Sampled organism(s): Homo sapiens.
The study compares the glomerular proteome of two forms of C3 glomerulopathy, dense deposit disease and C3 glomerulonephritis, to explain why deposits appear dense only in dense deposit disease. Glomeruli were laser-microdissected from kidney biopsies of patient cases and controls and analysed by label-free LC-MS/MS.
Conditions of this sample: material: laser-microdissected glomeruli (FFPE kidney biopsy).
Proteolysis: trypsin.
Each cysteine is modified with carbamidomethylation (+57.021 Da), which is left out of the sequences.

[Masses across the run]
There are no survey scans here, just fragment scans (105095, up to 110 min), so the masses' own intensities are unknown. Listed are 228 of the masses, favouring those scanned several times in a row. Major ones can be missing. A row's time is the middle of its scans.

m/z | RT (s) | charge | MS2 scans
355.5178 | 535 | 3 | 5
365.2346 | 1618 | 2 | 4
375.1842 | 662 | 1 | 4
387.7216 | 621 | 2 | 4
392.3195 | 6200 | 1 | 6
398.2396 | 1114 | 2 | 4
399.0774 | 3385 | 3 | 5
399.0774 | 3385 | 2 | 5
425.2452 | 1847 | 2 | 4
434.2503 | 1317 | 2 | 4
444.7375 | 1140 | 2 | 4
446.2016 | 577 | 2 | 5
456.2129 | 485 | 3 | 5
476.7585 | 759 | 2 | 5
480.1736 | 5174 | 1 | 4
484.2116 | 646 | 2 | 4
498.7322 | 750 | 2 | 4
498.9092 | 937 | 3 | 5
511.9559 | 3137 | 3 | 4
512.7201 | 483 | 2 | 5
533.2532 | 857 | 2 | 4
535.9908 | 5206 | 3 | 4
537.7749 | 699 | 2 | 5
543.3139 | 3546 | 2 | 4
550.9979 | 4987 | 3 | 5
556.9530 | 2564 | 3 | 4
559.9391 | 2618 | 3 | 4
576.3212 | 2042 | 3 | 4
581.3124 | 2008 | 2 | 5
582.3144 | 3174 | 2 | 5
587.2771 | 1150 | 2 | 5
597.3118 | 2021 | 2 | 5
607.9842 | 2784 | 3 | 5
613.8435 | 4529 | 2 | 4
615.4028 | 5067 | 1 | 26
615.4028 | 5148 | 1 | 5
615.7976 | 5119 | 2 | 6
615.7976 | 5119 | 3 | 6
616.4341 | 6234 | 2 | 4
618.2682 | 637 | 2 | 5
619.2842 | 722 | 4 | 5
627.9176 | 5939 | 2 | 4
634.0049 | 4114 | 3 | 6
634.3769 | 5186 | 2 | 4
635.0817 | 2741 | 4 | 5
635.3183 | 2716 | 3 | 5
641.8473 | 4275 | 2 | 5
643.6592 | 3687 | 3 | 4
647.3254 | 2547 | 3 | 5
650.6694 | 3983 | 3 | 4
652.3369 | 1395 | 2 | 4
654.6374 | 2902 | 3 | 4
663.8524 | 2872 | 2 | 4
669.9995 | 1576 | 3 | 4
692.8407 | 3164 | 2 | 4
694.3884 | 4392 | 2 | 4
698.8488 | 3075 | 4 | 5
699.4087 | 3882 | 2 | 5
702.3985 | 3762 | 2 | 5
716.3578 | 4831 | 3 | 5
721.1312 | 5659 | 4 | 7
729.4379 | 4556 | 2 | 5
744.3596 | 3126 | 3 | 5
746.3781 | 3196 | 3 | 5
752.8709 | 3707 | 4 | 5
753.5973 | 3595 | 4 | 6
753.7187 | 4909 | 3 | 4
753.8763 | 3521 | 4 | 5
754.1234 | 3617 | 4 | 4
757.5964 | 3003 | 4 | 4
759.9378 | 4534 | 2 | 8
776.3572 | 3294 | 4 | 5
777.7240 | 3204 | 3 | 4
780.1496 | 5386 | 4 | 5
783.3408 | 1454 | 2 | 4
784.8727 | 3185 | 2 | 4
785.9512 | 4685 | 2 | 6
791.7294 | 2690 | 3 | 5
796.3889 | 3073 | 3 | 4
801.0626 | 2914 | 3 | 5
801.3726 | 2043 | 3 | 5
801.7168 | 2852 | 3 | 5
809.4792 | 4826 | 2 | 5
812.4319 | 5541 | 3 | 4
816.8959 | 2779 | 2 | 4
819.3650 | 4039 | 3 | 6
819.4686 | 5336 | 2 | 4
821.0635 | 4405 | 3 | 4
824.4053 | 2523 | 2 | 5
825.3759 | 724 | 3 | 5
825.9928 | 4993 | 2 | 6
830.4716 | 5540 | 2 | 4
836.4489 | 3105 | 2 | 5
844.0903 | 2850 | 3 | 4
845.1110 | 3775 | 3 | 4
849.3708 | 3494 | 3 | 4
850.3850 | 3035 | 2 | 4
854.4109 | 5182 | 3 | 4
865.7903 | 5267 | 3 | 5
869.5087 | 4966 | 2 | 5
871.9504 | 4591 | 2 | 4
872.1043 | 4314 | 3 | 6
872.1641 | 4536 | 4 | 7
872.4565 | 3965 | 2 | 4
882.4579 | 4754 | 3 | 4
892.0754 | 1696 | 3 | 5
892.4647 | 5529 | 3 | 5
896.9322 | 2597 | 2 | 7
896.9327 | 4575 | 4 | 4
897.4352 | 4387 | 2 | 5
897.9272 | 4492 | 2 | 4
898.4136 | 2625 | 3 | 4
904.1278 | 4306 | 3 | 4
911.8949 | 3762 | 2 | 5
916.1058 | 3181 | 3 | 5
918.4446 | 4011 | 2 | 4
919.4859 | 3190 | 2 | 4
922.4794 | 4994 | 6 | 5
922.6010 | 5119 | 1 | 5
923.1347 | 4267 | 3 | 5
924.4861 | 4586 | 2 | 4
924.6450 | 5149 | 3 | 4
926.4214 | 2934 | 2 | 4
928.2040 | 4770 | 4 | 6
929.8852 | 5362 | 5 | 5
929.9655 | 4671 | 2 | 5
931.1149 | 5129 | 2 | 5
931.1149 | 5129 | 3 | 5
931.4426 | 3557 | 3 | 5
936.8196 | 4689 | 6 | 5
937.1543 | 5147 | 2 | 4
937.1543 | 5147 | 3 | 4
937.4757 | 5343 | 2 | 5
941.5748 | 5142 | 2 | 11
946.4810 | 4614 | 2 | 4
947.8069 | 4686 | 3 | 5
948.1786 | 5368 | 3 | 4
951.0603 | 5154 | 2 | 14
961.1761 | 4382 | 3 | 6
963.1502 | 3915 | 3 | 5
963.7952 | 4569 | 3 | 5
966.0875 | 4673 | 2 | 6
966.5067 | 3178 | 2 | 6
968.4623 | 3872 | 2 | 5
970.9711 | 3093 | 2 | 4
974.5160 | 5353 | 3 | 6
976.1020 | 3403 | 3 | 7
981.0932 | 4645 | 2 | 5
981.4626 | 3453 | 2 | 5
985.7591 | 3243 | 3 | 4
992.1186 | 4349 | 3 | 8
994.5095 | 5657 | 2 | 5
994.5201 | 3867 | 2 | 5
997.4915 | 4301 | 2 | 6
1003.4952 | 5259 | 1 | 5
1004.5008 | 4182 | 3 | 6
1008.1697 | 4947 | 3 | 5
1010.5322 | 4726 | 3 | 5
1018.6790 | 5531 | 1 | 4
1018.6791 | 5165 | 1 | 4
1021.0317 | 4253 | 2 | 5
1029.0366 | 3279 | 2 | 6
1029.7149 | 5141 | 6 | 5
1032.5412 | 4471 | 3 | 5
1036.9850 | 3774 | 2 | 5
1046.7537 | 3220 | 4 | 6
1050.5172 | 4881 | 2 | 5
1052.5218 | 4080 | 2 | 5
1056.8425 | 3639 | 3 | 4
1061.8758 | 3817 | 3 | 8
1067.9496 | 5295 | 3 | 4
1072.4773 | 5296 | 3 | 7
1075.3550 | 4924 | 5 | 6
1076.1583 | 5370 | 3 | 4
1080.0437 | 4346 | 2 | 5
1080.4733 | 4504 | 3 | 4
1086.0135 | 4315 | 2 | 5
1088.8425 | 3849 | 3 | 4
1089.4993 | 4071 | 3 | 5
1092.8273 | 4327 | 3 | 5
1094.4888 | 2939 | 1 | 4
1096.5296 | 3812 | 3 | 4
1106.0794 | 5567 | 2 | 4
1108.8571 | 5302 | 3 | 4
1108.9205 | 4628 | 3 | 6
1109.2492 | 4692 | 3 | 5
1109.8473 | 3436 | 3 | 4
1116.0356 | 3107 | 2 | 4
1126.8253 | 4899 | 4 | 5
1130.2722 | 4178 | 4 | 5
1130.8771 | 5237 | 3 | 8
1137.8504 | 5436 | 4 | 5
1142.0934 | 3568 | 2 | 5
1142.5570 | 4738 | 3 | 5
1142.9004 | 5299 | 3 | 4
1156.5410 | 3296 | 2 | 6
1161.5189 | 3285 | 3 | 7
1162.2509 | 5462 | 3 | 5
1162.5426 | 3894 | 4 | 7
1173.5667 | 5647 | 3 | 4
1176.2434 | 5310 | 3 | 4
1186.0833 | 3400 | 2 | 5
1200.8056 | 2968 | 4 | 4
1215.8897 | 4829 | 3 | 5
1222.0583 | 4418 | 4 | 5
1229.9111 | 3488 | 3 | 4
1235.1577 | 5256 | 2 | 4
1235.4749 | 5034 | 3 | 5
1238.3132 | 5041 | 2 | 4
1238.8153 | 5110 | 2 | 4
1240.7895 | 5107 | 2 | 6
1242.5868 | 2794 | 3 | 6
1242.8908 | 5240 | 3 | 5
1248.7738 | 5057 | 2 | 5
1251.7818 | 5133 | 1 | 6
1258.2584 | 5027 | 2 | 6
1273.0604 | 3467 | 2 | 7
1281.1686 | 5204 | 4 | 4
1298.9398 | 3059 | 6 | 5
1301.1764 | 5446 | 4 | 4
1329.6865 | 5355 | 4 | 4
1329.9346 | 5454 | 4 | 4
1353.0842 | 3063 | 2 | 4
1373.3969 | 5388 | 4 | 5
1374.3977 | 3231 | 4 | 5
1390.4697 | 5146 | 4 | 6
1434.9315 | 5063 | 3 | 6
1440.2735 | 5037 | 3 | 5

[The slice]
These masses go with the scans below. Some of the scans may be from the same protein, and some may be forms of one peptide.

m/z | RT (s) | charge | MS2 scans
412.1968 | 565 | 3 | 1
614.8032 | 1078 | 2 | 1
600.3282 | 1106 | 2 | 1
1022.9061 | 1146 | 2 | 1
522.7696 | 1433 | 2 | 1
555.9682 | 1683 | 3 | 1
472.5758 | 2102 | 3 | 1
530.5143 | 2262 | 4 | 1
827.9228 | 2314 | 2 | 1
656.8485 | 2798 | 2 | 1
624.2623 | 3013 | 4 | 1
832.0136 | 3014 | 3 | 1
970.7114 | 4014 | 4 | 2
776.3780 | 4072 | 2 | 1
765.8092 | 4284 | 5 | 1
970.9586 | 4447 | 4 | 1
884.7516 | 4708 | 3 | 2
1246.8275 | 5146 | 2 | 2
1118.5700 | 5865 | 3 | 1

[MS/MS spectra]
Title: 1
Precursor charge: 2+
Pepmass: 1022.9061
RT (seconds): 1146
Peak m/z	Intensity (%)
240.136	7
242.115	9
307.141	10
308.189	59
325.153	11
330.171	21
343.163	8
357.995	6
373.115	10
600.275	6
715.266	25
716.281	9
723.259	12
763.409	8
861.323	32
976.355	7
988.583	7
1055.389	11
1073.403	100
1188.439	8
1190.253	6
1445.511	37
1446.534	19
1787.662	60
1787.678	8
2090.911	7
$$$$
Best match: GTVPGSTPCDPN(+0.98)SGSCYCK 90%
Source protein: Laminin subunit beta-2 (LAMB2, P55268)
Interpreted peaks: b3-H2O at 240.136, PGS internal at 242.115, y2 at 307.141, PGST internal at 343.163, PCD internal at 373.115, y12²⁺ at 723.259, y7 at 861.323, y8 at 976.355, y9-H2O at 1055.389, y9 at 1073.403, y10 at 1188.439, y12 at 1445.511, y16 at 1787.662

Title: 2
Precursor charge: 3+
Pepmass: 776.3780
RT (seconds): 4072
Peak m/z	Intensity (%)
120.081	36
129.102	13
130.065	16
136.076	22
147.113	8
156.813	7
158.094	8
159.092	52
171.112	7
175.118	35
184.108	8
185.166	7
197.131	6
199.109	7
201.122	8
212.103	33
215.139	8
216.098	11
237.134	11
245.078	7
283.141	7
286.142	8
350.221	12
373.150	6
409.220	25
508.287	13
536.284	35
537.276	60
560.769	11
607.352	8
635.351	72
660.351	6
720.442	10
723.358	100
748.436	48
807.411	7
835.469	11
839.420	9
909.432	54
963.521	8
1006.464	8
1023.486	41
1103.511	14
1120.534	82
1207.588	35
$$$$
Best match: GDILHVISQEDPNWWQAYR 99%
Source protein: Protein PALS1 (PALS1, Q8N3R9)
Interpreted peaks: immonium Y at 136.076, y1-NH3 at 158.094, immonium W at 159.092, y1 at 175.118, PN-CO internal at 184.108, IS internal at 201.122, PN internal at 212.103, SQ internal at 216.098, HV internal at 237.134, ED internal at 245.078, b3 at 286.142, LHV internal at 350.221, y3 at 409.220, a5 at 508.287, b5 at 536.284, y4 at 537.276, y8²⁺ at 560.769, b6 at 635.351, a7 at 720.442, y5 at 723.358, b7 at 748.436, b8 at 835.469, y6 at 909.432, b9 at 963.521, y7-NH3 at 1006.464, y7 at 1023.486, y8-NH3 at 1103.511, y8 at 1120.534, b11 at 1207.588

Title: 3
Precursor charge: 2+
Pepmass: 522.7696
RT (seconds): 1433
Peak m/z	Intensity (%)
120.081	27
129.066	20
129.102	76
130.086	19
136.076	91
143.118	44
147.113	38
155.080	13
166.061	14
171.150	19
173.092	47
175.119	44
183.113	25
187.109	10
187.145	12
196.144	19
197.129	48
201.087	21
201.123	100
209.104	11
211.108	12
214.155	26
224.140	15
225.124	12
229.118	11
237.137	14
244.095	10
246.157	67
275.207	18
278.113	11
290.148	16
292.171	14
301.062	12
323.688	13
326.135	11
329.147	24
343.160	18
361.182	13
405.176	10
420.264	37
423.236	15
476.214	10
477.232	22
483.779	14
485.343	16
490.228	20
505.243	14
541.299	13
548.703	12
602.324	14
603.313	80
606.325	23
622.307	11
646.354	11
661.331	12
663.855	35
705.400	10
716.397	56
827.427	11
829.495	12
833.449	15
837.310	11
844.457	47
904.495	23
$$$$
Best match: AEQLLQ(+0.98)DAR 99%
Source protein: Laminin subunit beta-2 (LAMB2, P55268)
Interpreted peaks: a2 at 173.092, y1 at 175.119, b2 at 201.087, y2 at 246.157, b3 at 329.147, y3 at 361.182, y4 at 490.228, y5 at 603.313, y6 at 716.397, y7-NH3 at 827.427, y7 at 844.457

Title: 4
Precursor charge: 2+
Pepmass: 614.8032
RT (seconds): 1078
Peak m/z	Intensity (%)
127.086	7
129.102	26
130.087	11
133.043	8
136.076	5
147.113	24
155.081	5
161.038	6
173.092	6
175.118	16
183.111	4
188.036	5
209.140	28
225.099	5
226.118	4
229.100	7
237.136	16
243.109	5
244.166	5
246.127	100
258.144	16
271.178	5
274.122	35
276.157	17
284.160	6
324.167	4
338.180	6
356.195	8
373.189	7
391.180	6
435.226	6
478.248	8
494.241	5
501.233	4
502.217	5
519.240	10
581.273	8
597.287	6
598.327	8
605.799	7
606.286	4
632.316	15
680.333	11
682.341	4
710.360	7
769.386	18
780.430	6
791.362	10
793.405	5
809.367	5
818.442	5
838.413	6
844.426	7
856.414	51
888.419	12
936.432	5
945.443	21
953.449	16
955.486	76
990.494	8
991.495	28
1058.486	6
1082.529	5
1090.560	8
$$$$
Best match: CIVSHLQDEK 99%
Source protein: Laminin subunit beta-2 (LAMB2, P55268)
Interpreted peaks: y1-H2O at 129.102, y1-NH3 at 130.087, a1 at 133.043, y1 at 147.113, SH internal at 225.099, a2 at 246.127, y2-H2O at 258.144, b2 at 274.122, y2 at 276.157, VSH internal at 324.167, SHL internal at 338.180, b3 at 373.189, y3 at 391.180, y8²⁺ at 478.248, y4-H2O at 501.233, y4-NH3 at 502.217, y4 at 519.240, b5 at 597.287, p-H2O²⁺ at 605.799, p-NH3²⁺ at 606.286, y5 at 632.316, b6 at 710.360, y6 at 769.386, b7 at 838.413, y7 at 856.414, b8-NH3 at 936.432, b8 at 953.449, y8 at 955.486

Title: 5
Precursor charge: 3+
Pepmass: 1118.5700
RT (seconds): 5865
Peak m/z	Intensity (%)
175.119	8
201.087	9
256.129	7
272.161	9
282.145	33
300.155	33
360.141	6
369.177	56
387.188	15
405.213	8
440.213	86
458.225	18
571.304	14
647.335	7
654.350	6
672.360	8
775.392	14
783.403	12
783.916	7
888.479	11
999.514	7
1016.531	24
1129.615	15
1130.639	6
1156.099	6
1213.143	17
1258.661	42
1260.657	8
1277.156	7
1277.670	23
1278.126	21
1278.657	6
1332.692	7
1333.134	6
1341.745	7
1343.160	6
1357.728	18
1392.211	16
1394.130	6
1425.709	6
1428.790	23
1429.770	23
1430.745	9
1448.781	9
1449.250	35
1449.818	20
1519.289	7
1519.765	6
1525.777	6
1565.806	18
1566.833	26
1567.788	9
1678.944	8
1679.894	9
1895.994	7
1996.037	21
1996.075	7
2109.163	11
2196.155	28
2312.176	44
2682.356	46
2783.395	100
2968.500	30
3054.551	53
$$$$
Best match: (+42.01)-ASVSALTEELDSITSELHAVEIQIQELTER 99%
Source protein: ATP-dependent DNA helicase Q1 (RECQL, P46063)
Interpreted peaks: y1 at 175.119, b2 at 201.087, a3 at 272.161, b3-H2O at 282.145, b3 at 300.155, TEE internal at 360.141, b4-H2O at 369.177, b4 at 387.188, y3 at 405.213, b5-H2O at 440.213, b5 at 458.225, b6 at 571.304, y5 at 647.335, b7-H2O at 654.350, b7 at 672.360, y6 at 775.392, y7 at 888.479, y8-NH3 at 999.514, y8 at 1016.531, y9 at 1129.615, y20²⁺ at 1156.099, y10 at 1258.661, y22²⁺ at 1277.156, y23-H2O²⁺ at 1332.692, y11 at 1357.728, y24²⁺ at 1392.211, y12 at 1428.790, y27-NH3²⁺ at 1519.289, b28²⁺ at 1525.777, y13 at 1565.806, y17 at 1996.037, y19 at 2196.155, y23 at 2682.356, y24 at 2783.395, y27 at 3054.551

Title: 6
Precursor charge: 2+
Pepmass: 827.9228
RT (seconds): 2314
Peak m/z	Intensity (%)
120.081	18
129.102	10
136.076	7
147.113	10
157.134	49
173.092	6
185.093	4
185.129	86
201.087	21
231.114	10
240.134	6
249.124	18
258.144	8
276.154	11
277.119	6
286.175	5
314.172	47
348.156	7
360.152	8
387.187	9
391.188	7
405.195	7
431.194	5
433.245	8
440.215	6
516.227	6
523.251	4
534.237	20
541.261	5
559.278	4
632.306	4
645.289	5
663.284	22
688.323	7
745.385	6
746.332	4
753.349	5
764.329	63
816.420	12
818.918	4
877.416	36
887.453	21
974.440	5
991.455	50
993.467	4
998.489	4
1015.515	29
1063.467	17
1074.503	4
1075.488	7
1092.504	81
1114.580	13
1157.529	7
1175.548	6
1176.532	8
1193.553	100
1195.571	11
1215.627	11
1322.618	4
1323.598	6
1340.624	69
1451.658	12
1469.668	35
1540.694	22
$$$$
Best match: (-17.03)-QKAETVQAALEEAQR 90%
Source protein: Laminin subunit beta-2 (LAMB2, P55268)
Interpreted peaks: b2 at 240.134, b4 at 440.215, b5-H2O at 523.251, b5 at 541.261, y5 at 632.306, y6 at 745.385, y7 at 816.420, p-H2O²⁺ at 818.918, y8 at 887.453, y9-NH3 at 998.489, y9 at 1015.515, y10 at 1114.580, y11 at 1215.627
Looks chimeric with: IAEFTTNLTEEEEK, charge 2, m/z 827.40; its peaks: y1 at 147.113, b2 at 185.129, y2 at 276.154, b3 at 314.172, y3 at 405.195, y4 at 534.237, y5 at 663.284, y6 at 764.329, y7 at 877.416, y8 at 991.455, y9 at 1092.504, y10 at 1193.553, y11 at 1340.624, y12 at 1469.668, y13 at 1540.694

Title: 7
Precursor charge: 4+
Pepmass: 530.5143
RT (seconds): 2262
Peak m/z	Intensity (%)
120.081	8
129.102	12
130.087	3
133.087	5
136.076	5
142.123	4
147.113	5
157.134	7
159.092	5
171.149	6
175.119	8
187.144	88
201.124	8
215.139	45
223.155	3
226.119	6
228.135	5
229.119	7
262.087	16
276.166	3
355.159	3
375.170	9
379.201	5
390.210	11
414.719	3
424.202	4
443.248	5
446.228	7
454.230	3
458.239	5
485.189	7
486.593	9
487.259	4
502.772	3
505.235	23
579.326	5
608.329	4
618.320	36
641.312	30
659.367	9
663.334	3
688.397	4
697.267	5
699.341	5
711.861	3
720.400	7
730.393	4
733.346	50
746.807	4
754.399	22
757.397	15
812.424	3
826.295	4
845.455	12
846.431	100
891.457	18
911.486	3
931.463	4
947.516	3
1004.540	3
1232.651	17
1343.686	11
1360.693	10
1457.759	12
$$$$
Best match: M(+15.99)NLASEPQEVLHIGSAHNR 99%
Source protein: PDZ and LIM domain protein 1 (PDLIM1, O00151)
Interpreted peaks: y1 at 175.119, b2 at 262.087, EPQ internal at 355.159, b3 at 375.170, y8²⁺ at 446.228, PQEV internal at 454.230, y13³⁺ at 486.593, y9²⁺ at 502.772, y6 at 641.312, y7 at 754.399, y8 at 891.457, y9 at 1004.540, y11 at 1232.651, y12-NH3 at 1343.686, y12 at 1360.693, y13 at 1457.759
Looks chimeric with: TLLDIDNTR, charge 2, m/z 530.79; its peaks: b2 at 215.139, y2 at 276.166, y3 at 390.210, b4 at 443.248, y4 at 505.235, y5 at 618.320, y6 at 733.346, y7 at 846.431

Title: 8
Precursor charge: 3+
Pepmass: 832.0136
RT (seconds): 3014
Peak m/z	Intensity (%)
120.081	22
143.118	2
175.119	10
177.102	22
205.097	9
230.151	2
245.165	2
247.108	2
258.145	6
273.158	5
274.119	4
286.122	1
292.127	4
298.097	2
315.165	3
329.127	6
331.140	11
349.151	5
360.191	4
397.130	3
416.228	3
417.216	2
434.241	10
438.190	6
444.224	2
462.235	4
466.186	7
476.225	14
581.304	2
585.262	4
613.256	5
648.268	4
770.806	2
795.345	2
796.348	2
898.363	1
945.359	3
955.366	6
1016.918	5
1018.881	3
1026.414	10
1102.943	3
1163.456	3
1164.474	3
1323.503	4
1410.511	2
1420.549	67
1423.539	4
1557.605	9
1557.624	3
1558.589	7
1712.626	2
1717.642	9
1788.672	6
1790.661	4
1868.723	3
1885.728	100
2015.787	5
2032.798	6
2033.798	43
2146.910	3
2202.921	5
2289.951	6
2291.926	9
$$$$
Best match: GFSGIFPACHPCHACFGDWDR 99%
Source protein: Laminin subunit beta-2 (LAMB2, P55268)
Interpreted peaks: immonium F at 120.081, y1 at 175.119, a2 at 177.102, b2 at 205.097, SGI internal at 258.145, b3-H2O at 274.119, b3 at 292.127, CH internal at 298.097, PAC internal at 329.127, b4-H2O at 331.140, b4 at 349.151, a5 at 434.241, b5-H2O at 444.224, b5 at 462.235, PACH internal at 466.186, y3 at 476.225, y5 at 648.268, y12-NH3²⁺ at 770.806, y6 at 795.345, y6 M+1 at 796.348, y7 at 955.366, y16²⁺ at 1016.918, y8 at 1026.414, b19²⁺ at 1102.943, y9 at 1163.456, y10 at 1323.503, y11 at 1420.549, y12 at 1557.605, y13 at 1717.642, y14 at 1788.672, y15-NH3 at 1868.723, y15 at 1885.728, y16-NH3 at 2015.787, y16 at 2032.798, y18 at 2202.921, y19 at 2289.951

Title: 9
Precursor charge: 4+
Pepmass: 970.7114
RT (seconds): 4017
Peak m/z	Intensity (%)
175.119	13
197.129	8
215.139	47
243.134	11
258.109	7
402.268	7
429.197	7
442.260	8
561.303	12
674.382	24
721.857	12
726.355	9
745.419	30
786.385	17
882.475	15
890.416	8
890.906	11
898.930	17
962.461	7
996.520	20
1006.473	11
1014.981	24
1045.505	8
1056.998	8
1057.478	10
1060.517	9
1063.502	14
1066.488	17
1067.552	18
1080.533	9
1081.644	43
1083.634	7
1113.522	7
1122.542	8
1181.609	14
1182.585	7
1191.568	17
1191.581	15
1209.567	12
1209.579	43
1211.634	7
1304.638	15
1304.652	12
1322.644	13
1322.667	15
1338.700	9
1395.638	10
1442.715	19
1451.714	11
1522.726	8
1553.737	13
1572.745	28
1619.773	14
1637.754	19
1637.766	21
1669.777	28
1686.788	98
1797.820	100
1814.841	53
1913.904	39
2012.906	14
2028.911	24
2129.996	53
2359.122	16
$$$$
Best match: EIGEATEHLTQLEADLTDVQDENFNANHALSGLER 99%
Source protein: Laminin subunit beta-2 (LAMB2, P55268)
Interpreted peaks: y1 at 175.119, a2 at 215.139, b2 at 243.134, GEA internal at 258.109, b4 at 429.197, y5 at 561.303, y6 at 674.382, y13²⁺ at 721.857, b13²⁺ at 726.355, y7 at 745.419, y14²⁺ at 786.385, y8 at 882.475, y16-H2O²⁺ at 898.930, b9-H2O at 962.461, y9 at 996.520, y18-NH3²⁺ at 1006.473, y18²⁺ at 1014.981, y19-NH3²⁺ at 1056.998, b10-H2O at 1063.502, y10 at 1067.552, y20-NH3²⁺ at 1113.522, y11 at 1181.609, b11-H2O at 1191.568, b11 at 1209.579, b12-H2O at 1304.652, b12 at 1322.667, y13 at 1442.715, b13 at 1451.714, b14 at 1522.726, y14-H2O at 1553.737, b15-H2O at 1619.773, b15 at 1637.766, y15-NH3 at 1669.777, y15 at 1686.788, y16-NH3 at 1797.820, y16 at 1814.841, y17 at 1913.904, y18 at 2028.911, y19 at 2129.996

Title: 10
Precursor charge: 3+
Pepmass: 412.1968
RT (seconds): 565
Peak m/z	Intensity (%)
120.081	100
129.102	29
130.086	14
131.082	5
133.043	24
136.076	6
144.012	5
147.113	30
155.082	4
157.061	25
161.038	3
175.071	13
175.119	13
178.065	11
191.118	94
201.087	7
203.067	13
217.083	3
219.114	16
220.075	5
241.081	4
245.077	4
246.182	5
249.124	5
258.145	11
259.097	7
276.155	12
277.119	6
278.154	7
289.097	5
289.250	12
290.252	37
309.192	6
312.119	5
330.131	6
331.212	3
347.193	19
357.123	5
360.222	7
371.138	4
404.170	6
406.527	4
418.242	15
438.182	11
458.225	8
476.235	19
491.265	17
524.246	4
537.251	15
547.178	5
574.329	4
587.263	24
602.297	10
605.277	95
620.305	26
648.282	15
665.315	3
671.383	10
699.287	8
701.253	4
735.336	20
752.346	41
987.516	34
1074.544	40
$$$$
Best match: CSCRPGVSGVR 99%
Source protein: Laminin subunit beta-2 (LAMB2, P55268)
Interpreted peaks: a1 at 133.043, y1 at 175.119, a2 at 220.075, y3 at 331.212, p-NH3³⁺ at 406.527, y4 at 418.242, b4-NH3 at 547.178, y6 at 574.329, y7 at 671.383, b6-NH3 at 701.253, y9 at 987.516, y10 at 1074.544

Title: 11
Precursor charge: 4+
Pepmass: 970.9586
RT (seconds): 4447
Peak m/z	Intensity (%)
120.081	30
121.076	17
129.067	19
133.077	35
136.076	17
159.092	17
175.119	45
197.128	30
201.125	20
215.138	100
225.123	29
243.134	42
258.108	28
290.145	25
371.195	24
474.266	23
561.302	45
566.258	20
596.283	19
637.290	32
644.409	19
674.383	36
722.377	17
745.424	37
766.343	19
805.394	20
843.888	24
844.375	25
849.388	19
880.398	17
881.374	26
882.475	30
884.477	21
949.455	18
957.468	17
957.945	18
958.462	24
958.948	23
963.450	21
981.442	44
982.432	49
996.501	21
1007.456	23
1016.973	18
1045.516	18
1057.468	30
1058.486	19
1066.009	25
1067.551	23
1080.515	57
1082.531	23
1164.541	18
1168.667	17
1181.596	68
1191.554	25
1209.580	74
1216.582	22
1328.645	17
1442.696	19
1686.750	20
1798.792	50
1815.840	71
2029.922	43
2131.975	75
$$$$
Against scan 9, this peptide measures about 0.99 Da heavier. Recurring here: scan 9's y1, y5, y6, y7, y8, y10, y11 and y13. Moved by the same mass: scan 9's y16 to 1815.840, y18 to 2029.922.
Best match: EIGEATEHLTQLEADLTDVQ(+0.98)DENFNANHALSGLER 70%; EIGEATEHLTQLEADLTDVQDEN(+0.98)FNANHALSGLER 20%
These differ only in where the modification sits.
Source protein: Laminin subunit beta-2 (LAMB2, P55268)
Interpreted peaks, taking the likeliest candidate: immonium F at 120.081, y1 at 175.119, a2 at 215.138, b2-H2O at 225.123, b2 at 243.134, GEA internal at 258.108, y4 at 474.266, y5 at 561.302, b11-H2O²⁺ at 596.283, y6 at 674.383, y7 at 745.424, y15²⁺ at 843.888, b8-H2O at 849.388, y8 at 882.475, y17-NH3²⁺ at 949.455, y17²⁺ at 957.945, y19-NH3²⁺ at 1057.468, y19²⁺ at 1066.009, y10 at 1067.551, y11 at 1181.596, b11-H2O at 1191.554, b11 at 1209.580, y12 at 1328.645, y13 at 1442.696, y15 at 1686.750, y16-NH3 at 1798.792, y16 at 1815.840, y18 at 2029.922

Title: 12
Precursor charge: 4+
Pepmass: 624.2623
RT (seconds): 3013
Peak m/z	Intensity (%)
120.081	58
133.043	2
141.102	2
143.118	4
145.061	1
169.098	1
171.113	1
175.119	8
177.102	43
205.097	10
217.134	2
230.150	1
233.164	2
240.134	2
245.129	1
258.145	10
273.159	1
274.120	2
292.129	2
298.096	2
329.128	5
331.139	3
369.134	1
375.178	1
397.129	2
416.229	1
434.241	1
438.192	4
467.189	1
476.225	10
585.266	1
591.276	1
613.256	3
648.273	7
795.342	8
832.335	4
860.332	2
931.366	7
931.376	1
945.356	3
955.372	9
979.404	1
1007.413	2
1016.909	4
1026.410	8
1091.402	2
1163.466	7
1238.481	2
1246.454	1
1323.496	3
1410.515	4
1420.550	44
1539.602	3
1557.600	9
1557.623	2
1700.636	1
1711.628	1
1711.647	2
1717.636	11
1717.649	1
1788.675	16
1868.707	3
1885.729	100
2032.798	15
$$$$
The same neutral mass as scan 8, at another charge and at about the same time. The peaks in common include scan 8's y10, y11, y12, y13, y14, y15, y16 and y16²⁺.
Best match: GFSGIFPACHPCHACFGDWDR 99%
Source protein: Laminin subunit beta-2 (LAMB2, P55268)
Interpreted peaks: immonium F at 120.081, immonium C(cam) at 133.043, PA-CO internal at 141.102, GI-CO internal at 143.118, SG internal at 145.061, PA internal at 169.098, GI internal at 171.113, y1 at 175.119, a2 at 177.102, b2 at 205.097, FP-CO internal at 217.134, SGI-H2O internal at 240.134, FP internal at 245.129, SGI internal at 258.145, b3-H2O at 274.120, b3 at 292.129, CH internal at 298.096, PAC internal at 329.128, b4-H2O at 331.139, ACH internal at 369.134, y3 at 476.225, y5 at 648.273, y6 at 795.342, y7 at 955.372, y16²⁺ at 1016.909, y8 at 1026.410, y9 at 1163.466, y10 at 1323.496, y11 at 1420.550, y12-H2O at 1539.602, y12 at 1557.600, y13 at 1717.636, y14 at 1788.675, y15-NH3 at 1868.707, y15 at 1885.729, y16 at 2032.798

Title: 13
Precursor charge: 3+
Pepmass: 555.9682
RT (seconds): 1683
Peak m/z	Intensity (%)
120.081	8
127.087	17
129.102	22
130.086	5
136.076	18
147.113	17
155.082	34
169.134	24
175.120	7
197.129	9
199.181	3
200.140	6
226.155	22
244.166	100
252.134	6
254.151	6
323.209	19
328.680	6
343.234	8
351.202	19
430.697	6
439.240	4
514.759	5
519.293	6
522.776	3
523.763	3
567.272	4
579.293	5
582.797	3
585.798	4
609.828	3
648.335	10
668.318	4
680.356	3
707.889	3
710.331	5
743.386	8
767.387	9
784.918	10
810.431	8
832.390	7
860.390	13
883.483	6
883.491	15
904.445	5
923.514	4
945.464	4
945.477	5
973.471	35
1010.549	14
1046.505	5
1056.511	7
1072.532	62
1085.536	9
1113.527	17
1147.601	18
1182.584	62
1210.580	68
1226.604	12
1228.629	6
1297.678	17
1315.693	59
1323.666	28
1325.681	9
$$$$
Best match: PGPVPAHSLCGHLVPK 99%
Source protein: Laminin subunit beta-2 (LAMB2, P55268)
Interpreted peaks: a2 at 127.087, y1-H2O at 129.102, y1-NH3 at 130.086, y1 at 147.113, b2 at 155.082, PV-CO internal at 169.134, PV internal at 197.129, y2-H2O at 226.155, y2 at 244.166, b3 at 252.134, GPV internal at 254.151, a4 at 323.209, b7²⁺ at 328.680, y3 at 343.234, b4 at 351.202, b6 at 519.293, y11²⁺ at 609.828, y13²⁺ at 707.889, b8 at 743.386, y15²⁺ at 784.918, y7 at 810.431, y8 at 923.514, y9 at 1010.549, y10 at 1147.601, a12 at 1182.584, b12 at 1210.580, y12-H2O at 1297.678, y12 at 1315.693, b13 at 1323.666

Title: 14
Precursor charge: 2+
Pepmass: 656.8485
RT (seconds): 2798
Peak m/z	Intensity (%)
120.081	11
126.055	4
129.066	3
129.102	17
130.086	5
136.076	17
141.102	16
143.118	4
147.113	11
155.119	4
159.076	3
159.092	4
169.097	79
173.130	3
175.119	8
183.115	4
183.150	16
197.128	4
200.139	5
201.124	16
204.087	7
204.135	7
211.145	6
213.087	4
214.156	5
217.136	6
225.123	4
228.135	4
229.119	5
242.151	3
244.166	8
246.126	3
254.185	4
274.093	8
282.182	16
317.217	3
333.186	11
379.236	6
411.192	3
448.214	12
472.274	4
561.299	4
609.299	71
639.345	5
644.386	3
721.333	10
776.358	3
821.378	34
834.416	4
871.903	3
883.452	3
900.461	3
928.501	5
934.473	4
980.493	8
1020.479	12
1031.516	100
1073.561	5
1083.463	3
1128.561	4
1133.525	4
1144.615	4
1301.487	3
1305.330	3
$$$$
Best match: PAIPIPDPYSSR 99%
Source protein: Laminin subunit beta-2 (LAMB2, P55268)
Interpreted peaks: immonium Y at 136.076, a2 at 141.102, b2 at 169.097, y1 at 175.119, IP-CO internal at 183.150, IP internal at 211.145, PD internal at 213.087, a3 at 254.185, b3 at 282.182, b4 at 379.236, y7²⁺ at 411.192, y5 at 609.299, y7 at 821.378, y8 at 934.473, y9 at 1031.516, y10 at 1144.615

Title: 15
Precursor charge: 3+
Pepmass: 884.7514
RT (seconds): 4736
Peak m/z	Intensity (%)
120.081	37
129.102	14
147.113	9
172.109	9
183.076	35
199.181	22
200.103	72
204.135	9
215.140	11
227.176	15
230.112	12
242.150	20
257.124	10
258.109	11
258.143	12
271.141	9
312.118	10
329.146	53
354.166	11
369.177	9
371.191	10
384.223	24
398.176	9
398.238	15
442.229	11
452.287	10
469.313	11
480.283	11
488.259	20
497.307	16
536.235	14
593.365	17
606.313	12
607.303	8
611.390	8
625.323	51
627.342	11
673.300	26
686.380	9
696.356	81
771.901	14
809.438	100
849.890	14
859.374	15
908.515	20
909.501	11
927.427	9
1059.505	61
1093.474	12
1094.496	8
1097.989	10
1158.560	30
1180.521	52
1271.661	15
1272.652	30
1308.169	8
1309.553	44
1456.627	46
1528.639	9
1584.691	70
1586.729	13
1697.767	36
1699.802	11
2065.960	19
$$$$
Best match: AQELQQTGVLGAFESSFWHMQ(+0.98)EK 95%
Source protein: Laminin subunit beta-2 (LAMB2, P55268)
Interpreted peaks: immonium F at 120.081, y1-H2O at 129.102, y1 at 147.113, a2 at 172.109, b2-NH3 at 183.076, b2 at 200.103, QT internal at 230.112, LQ internal at 242.150, QQ internal at 257.124, QE internal at 258.109, y2-H2O at 258.143, b3-NH3 at 312.118, b3 at 329.146, QEL internal at 371.191, b4 at 442.229, y4 at 536.235, y5 at 673.300, y6 at 859.374, y16²⁺ at 927.427, y8 at 1093.474, y9 at 1180.521, y10 at 1309.553, y11 at 1456.627, y13 at 1584.691, y14 at 1697.767, y18-NH3 at 2065.960

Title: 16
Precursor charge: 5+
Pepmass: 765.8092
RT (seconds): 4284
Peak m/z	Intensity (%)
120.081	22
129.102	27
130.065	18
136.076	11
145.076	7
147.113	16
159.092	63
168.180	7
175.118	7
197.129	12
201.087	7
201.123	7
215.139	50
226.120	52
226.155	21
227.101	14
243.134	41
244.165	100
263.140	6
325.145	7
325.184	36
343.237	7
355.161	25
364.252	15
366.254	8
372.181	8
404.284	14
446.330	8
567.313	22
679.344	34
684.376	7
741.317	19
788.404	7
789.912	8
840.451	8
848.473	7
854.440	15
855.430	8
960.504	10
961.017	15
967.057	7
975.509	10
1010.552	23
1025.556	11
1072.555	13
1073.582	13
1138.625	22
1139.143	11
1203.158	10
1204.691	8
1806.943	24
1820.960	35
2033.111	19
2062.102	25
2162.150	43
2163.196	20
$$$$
Relative to scan 13, the neutral mass is about 2159.13 Da heavier. The peaks in common include scan 13's y1, y2, y3 and y9.
Best match: LEPQVPEQWAELELIVQ(+0.98)RPGPVPAHSLCGHLVPK 75%
Source protein: Laminin subunit beta-2 (LAMB2, P55268), if the peptide is right
Interpreted peaks: y1-H2O at 129.102, y1 at 147.113, immonium W at 159.092, a2 at 215.139, y2-H2O at 226.155, b2 at 243.134, y2 at 244.165, PQV internal at 325.184, y3 at 343.237, EPQ internal at 355.161, b5 at 567.313, PQVPEQ internal at 679.344, PEQWAE internal at 741.317, y9 at 1010.552, y19²⁺ at 1025.556, y20-NH3²⁺ at 1073.582, y22²⁺ at 1203.158, y20 at 2163.196

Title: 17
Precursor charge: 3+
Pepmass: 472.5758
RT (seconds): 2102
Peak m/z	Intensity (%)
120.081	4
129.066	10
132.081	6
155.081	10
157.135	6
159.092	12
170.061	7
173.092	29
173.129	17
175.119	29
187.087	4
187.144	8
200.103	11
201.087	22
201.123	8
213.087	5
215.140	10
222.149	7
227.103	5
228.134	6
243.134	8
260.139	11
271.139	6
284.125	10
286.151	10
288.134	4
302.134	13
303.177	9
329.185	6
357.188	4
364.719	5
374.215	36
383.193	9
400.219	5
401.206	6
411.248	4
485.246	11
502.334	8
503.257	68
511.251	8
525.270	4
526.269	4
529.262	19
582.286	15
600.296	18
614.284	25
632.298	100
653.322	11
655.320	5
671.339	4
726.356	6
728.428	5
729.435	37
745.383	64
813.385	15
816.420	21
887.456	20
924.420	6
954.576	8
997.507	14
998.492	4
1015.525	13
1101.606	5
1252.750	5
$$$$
Relative to scan 6, this peptide measures about 239.13 Da lighter. The peaks in common include scan 6's y5, y6, y7, y8 and y9. Moved by the same mass: scan 6's b4 to 201.087 (b2 here), b5 to 302.134 (b3 here).
Best match: AETVQAALEEAQR 99%
Source protein: Laminin subunit beta-2 (LAMB2, P55268)
Interpreted peaks: a2 at 173.092, TV-CO internal at 173.129, y1 at 175.119, QA internal at 200.103, b2 at 201.087, TV internal at 201.123, LE-CO internal at 215.140, VQ internal at 228.134, LE internal at 243.134, QAA internal at 271.139, b3-H2O at 284.125, y2-NH3 at 286.151, b3 at 302.134, y2 at 303.177, y3-NH3 at 357.188, y3 at 374.215, b4-H2O at 383.193, TVQA internal at 400.219, b4 at 401.206, y4-H2O at 485.246, y4 at 503.257, b5-H2O at 511.251, b5 at 529.262, b6-H2O at 582.286, b6 at 600.296, y5-H2O at 614.284, y5 at 632.298, b7-H2O at 653.322, b7 at 671.339, y6 at 745.383, y7 at 816.420, y8 at 887.456, y9-H2O at 997.507, y9-NH3 at 998.492, y9 at 1015.525

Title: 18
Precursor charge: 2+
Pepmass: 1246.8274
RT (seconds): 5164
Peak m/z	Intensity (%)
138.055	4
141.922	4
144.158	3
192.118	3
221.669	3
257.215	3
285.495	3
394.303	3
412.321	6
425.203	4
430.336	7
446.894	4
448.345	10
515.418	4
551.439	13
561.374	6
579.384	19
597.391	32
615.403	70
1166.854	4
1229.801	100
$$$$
Best match: no peptide assigned

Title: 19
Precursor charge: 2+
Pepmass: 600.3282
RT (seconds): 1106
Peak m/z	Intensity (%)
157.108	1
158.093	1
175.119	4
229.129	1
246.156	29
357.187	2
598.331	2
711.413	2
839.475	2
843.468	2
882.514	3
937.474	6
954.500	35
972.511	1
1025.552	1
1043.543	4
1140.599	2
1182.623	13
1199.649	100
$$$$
Best match: RAEQLLQDAR 99%
Source protein: Laminin subunit beta-2 (LAMB2, P55268)
Interpreted peaks: y1-H2O at 157.108, y1-NH3 at 158.093, y1 at 175.119, y2-NH3 at 229.129, y2 at 246.156, b3 at 357.187, b5 at 598.331, b6 at 711.413, b7 at 839.475, y7 at 843.468, b8-NH3 at 937.474, b8 at 954.500, y8 at 972.511, y9 at 1043.543, p at 1199.649

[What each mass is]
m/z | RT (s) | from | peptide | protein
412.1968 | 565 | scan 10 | CSCRPGVSGVR | LAMB2
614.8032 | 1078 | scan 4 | CIVSHLQDEK | LAMB2
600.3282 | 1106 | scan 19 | RAEQLLQDAR | LAMB2
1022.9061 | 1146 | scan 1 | GTVPGSTPCDPN(+0.98)SGSCYCK | LAMB2
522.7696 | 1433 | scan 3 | AEQLLQ(+0.98)DAR | LAMB2
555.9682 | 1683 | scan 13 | PGPVPAHSLCGHLVPK | LAMB2
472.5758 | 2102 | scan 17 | AETVQAALEEAQR | LAMB2
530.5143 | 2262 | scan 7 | M(+15.99)NLASEPQEVLHIGSAHNR | PDLIM1
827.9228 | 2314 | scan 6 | (-17.03)-QKAETVQAALEEAQR | LAMB2
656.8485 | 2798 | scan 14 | PAIPIPDPYSSR | LAMB2
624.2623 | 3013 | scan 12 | GFSGIFPACHPCHACFGDWDR | LAMB2
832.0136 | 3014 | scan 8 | GFSGIFPACHPCHACFGDWDR | LAMB2
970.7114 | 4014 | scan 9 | EIGEATEHLTQLEADLTDVQDENFNANHALSGLER | LAMB2
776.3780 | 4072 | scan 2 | GDILHVISQEDPNWWQAYR | PALS1
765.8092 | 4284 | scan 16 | LEPQVPEQWAELELIVQ(+0.98)RPGPVPAHSLCGHLVPK (uncertain) | LAMB2, if the peptide is right
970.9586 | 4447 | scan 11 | EIGEATEHLTQLEADLTDVQ(+0.98)DENFNANHALSGLER (site uncertain) | LAMB2
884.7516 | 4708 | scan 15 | AQELQQTGVLGAFESSFWHMQ(+0.98)EK | LAMB2
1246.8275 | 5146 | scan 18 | unlabelled | -
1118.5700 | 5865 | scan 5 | (+42.01)-ASVSALTEELDSITSELHAVEIQIQELTER | RECQL

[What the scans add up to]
- Scans 1, 3, 4, 6, 8, 9, 10, 11, 12, 13, 14, 15, 17 and 19: 12 peptides of Laminin subunit beta-2 (LAMB2, P55268). These scans cover residues 77-86, 224-235, 476-494, 645-660, 1162-1172, 1179-1199, 1215-1237, 1268-1302, 1582-1591 and 1602-1616 of its 1798 residues. Scan 16 may belong here too.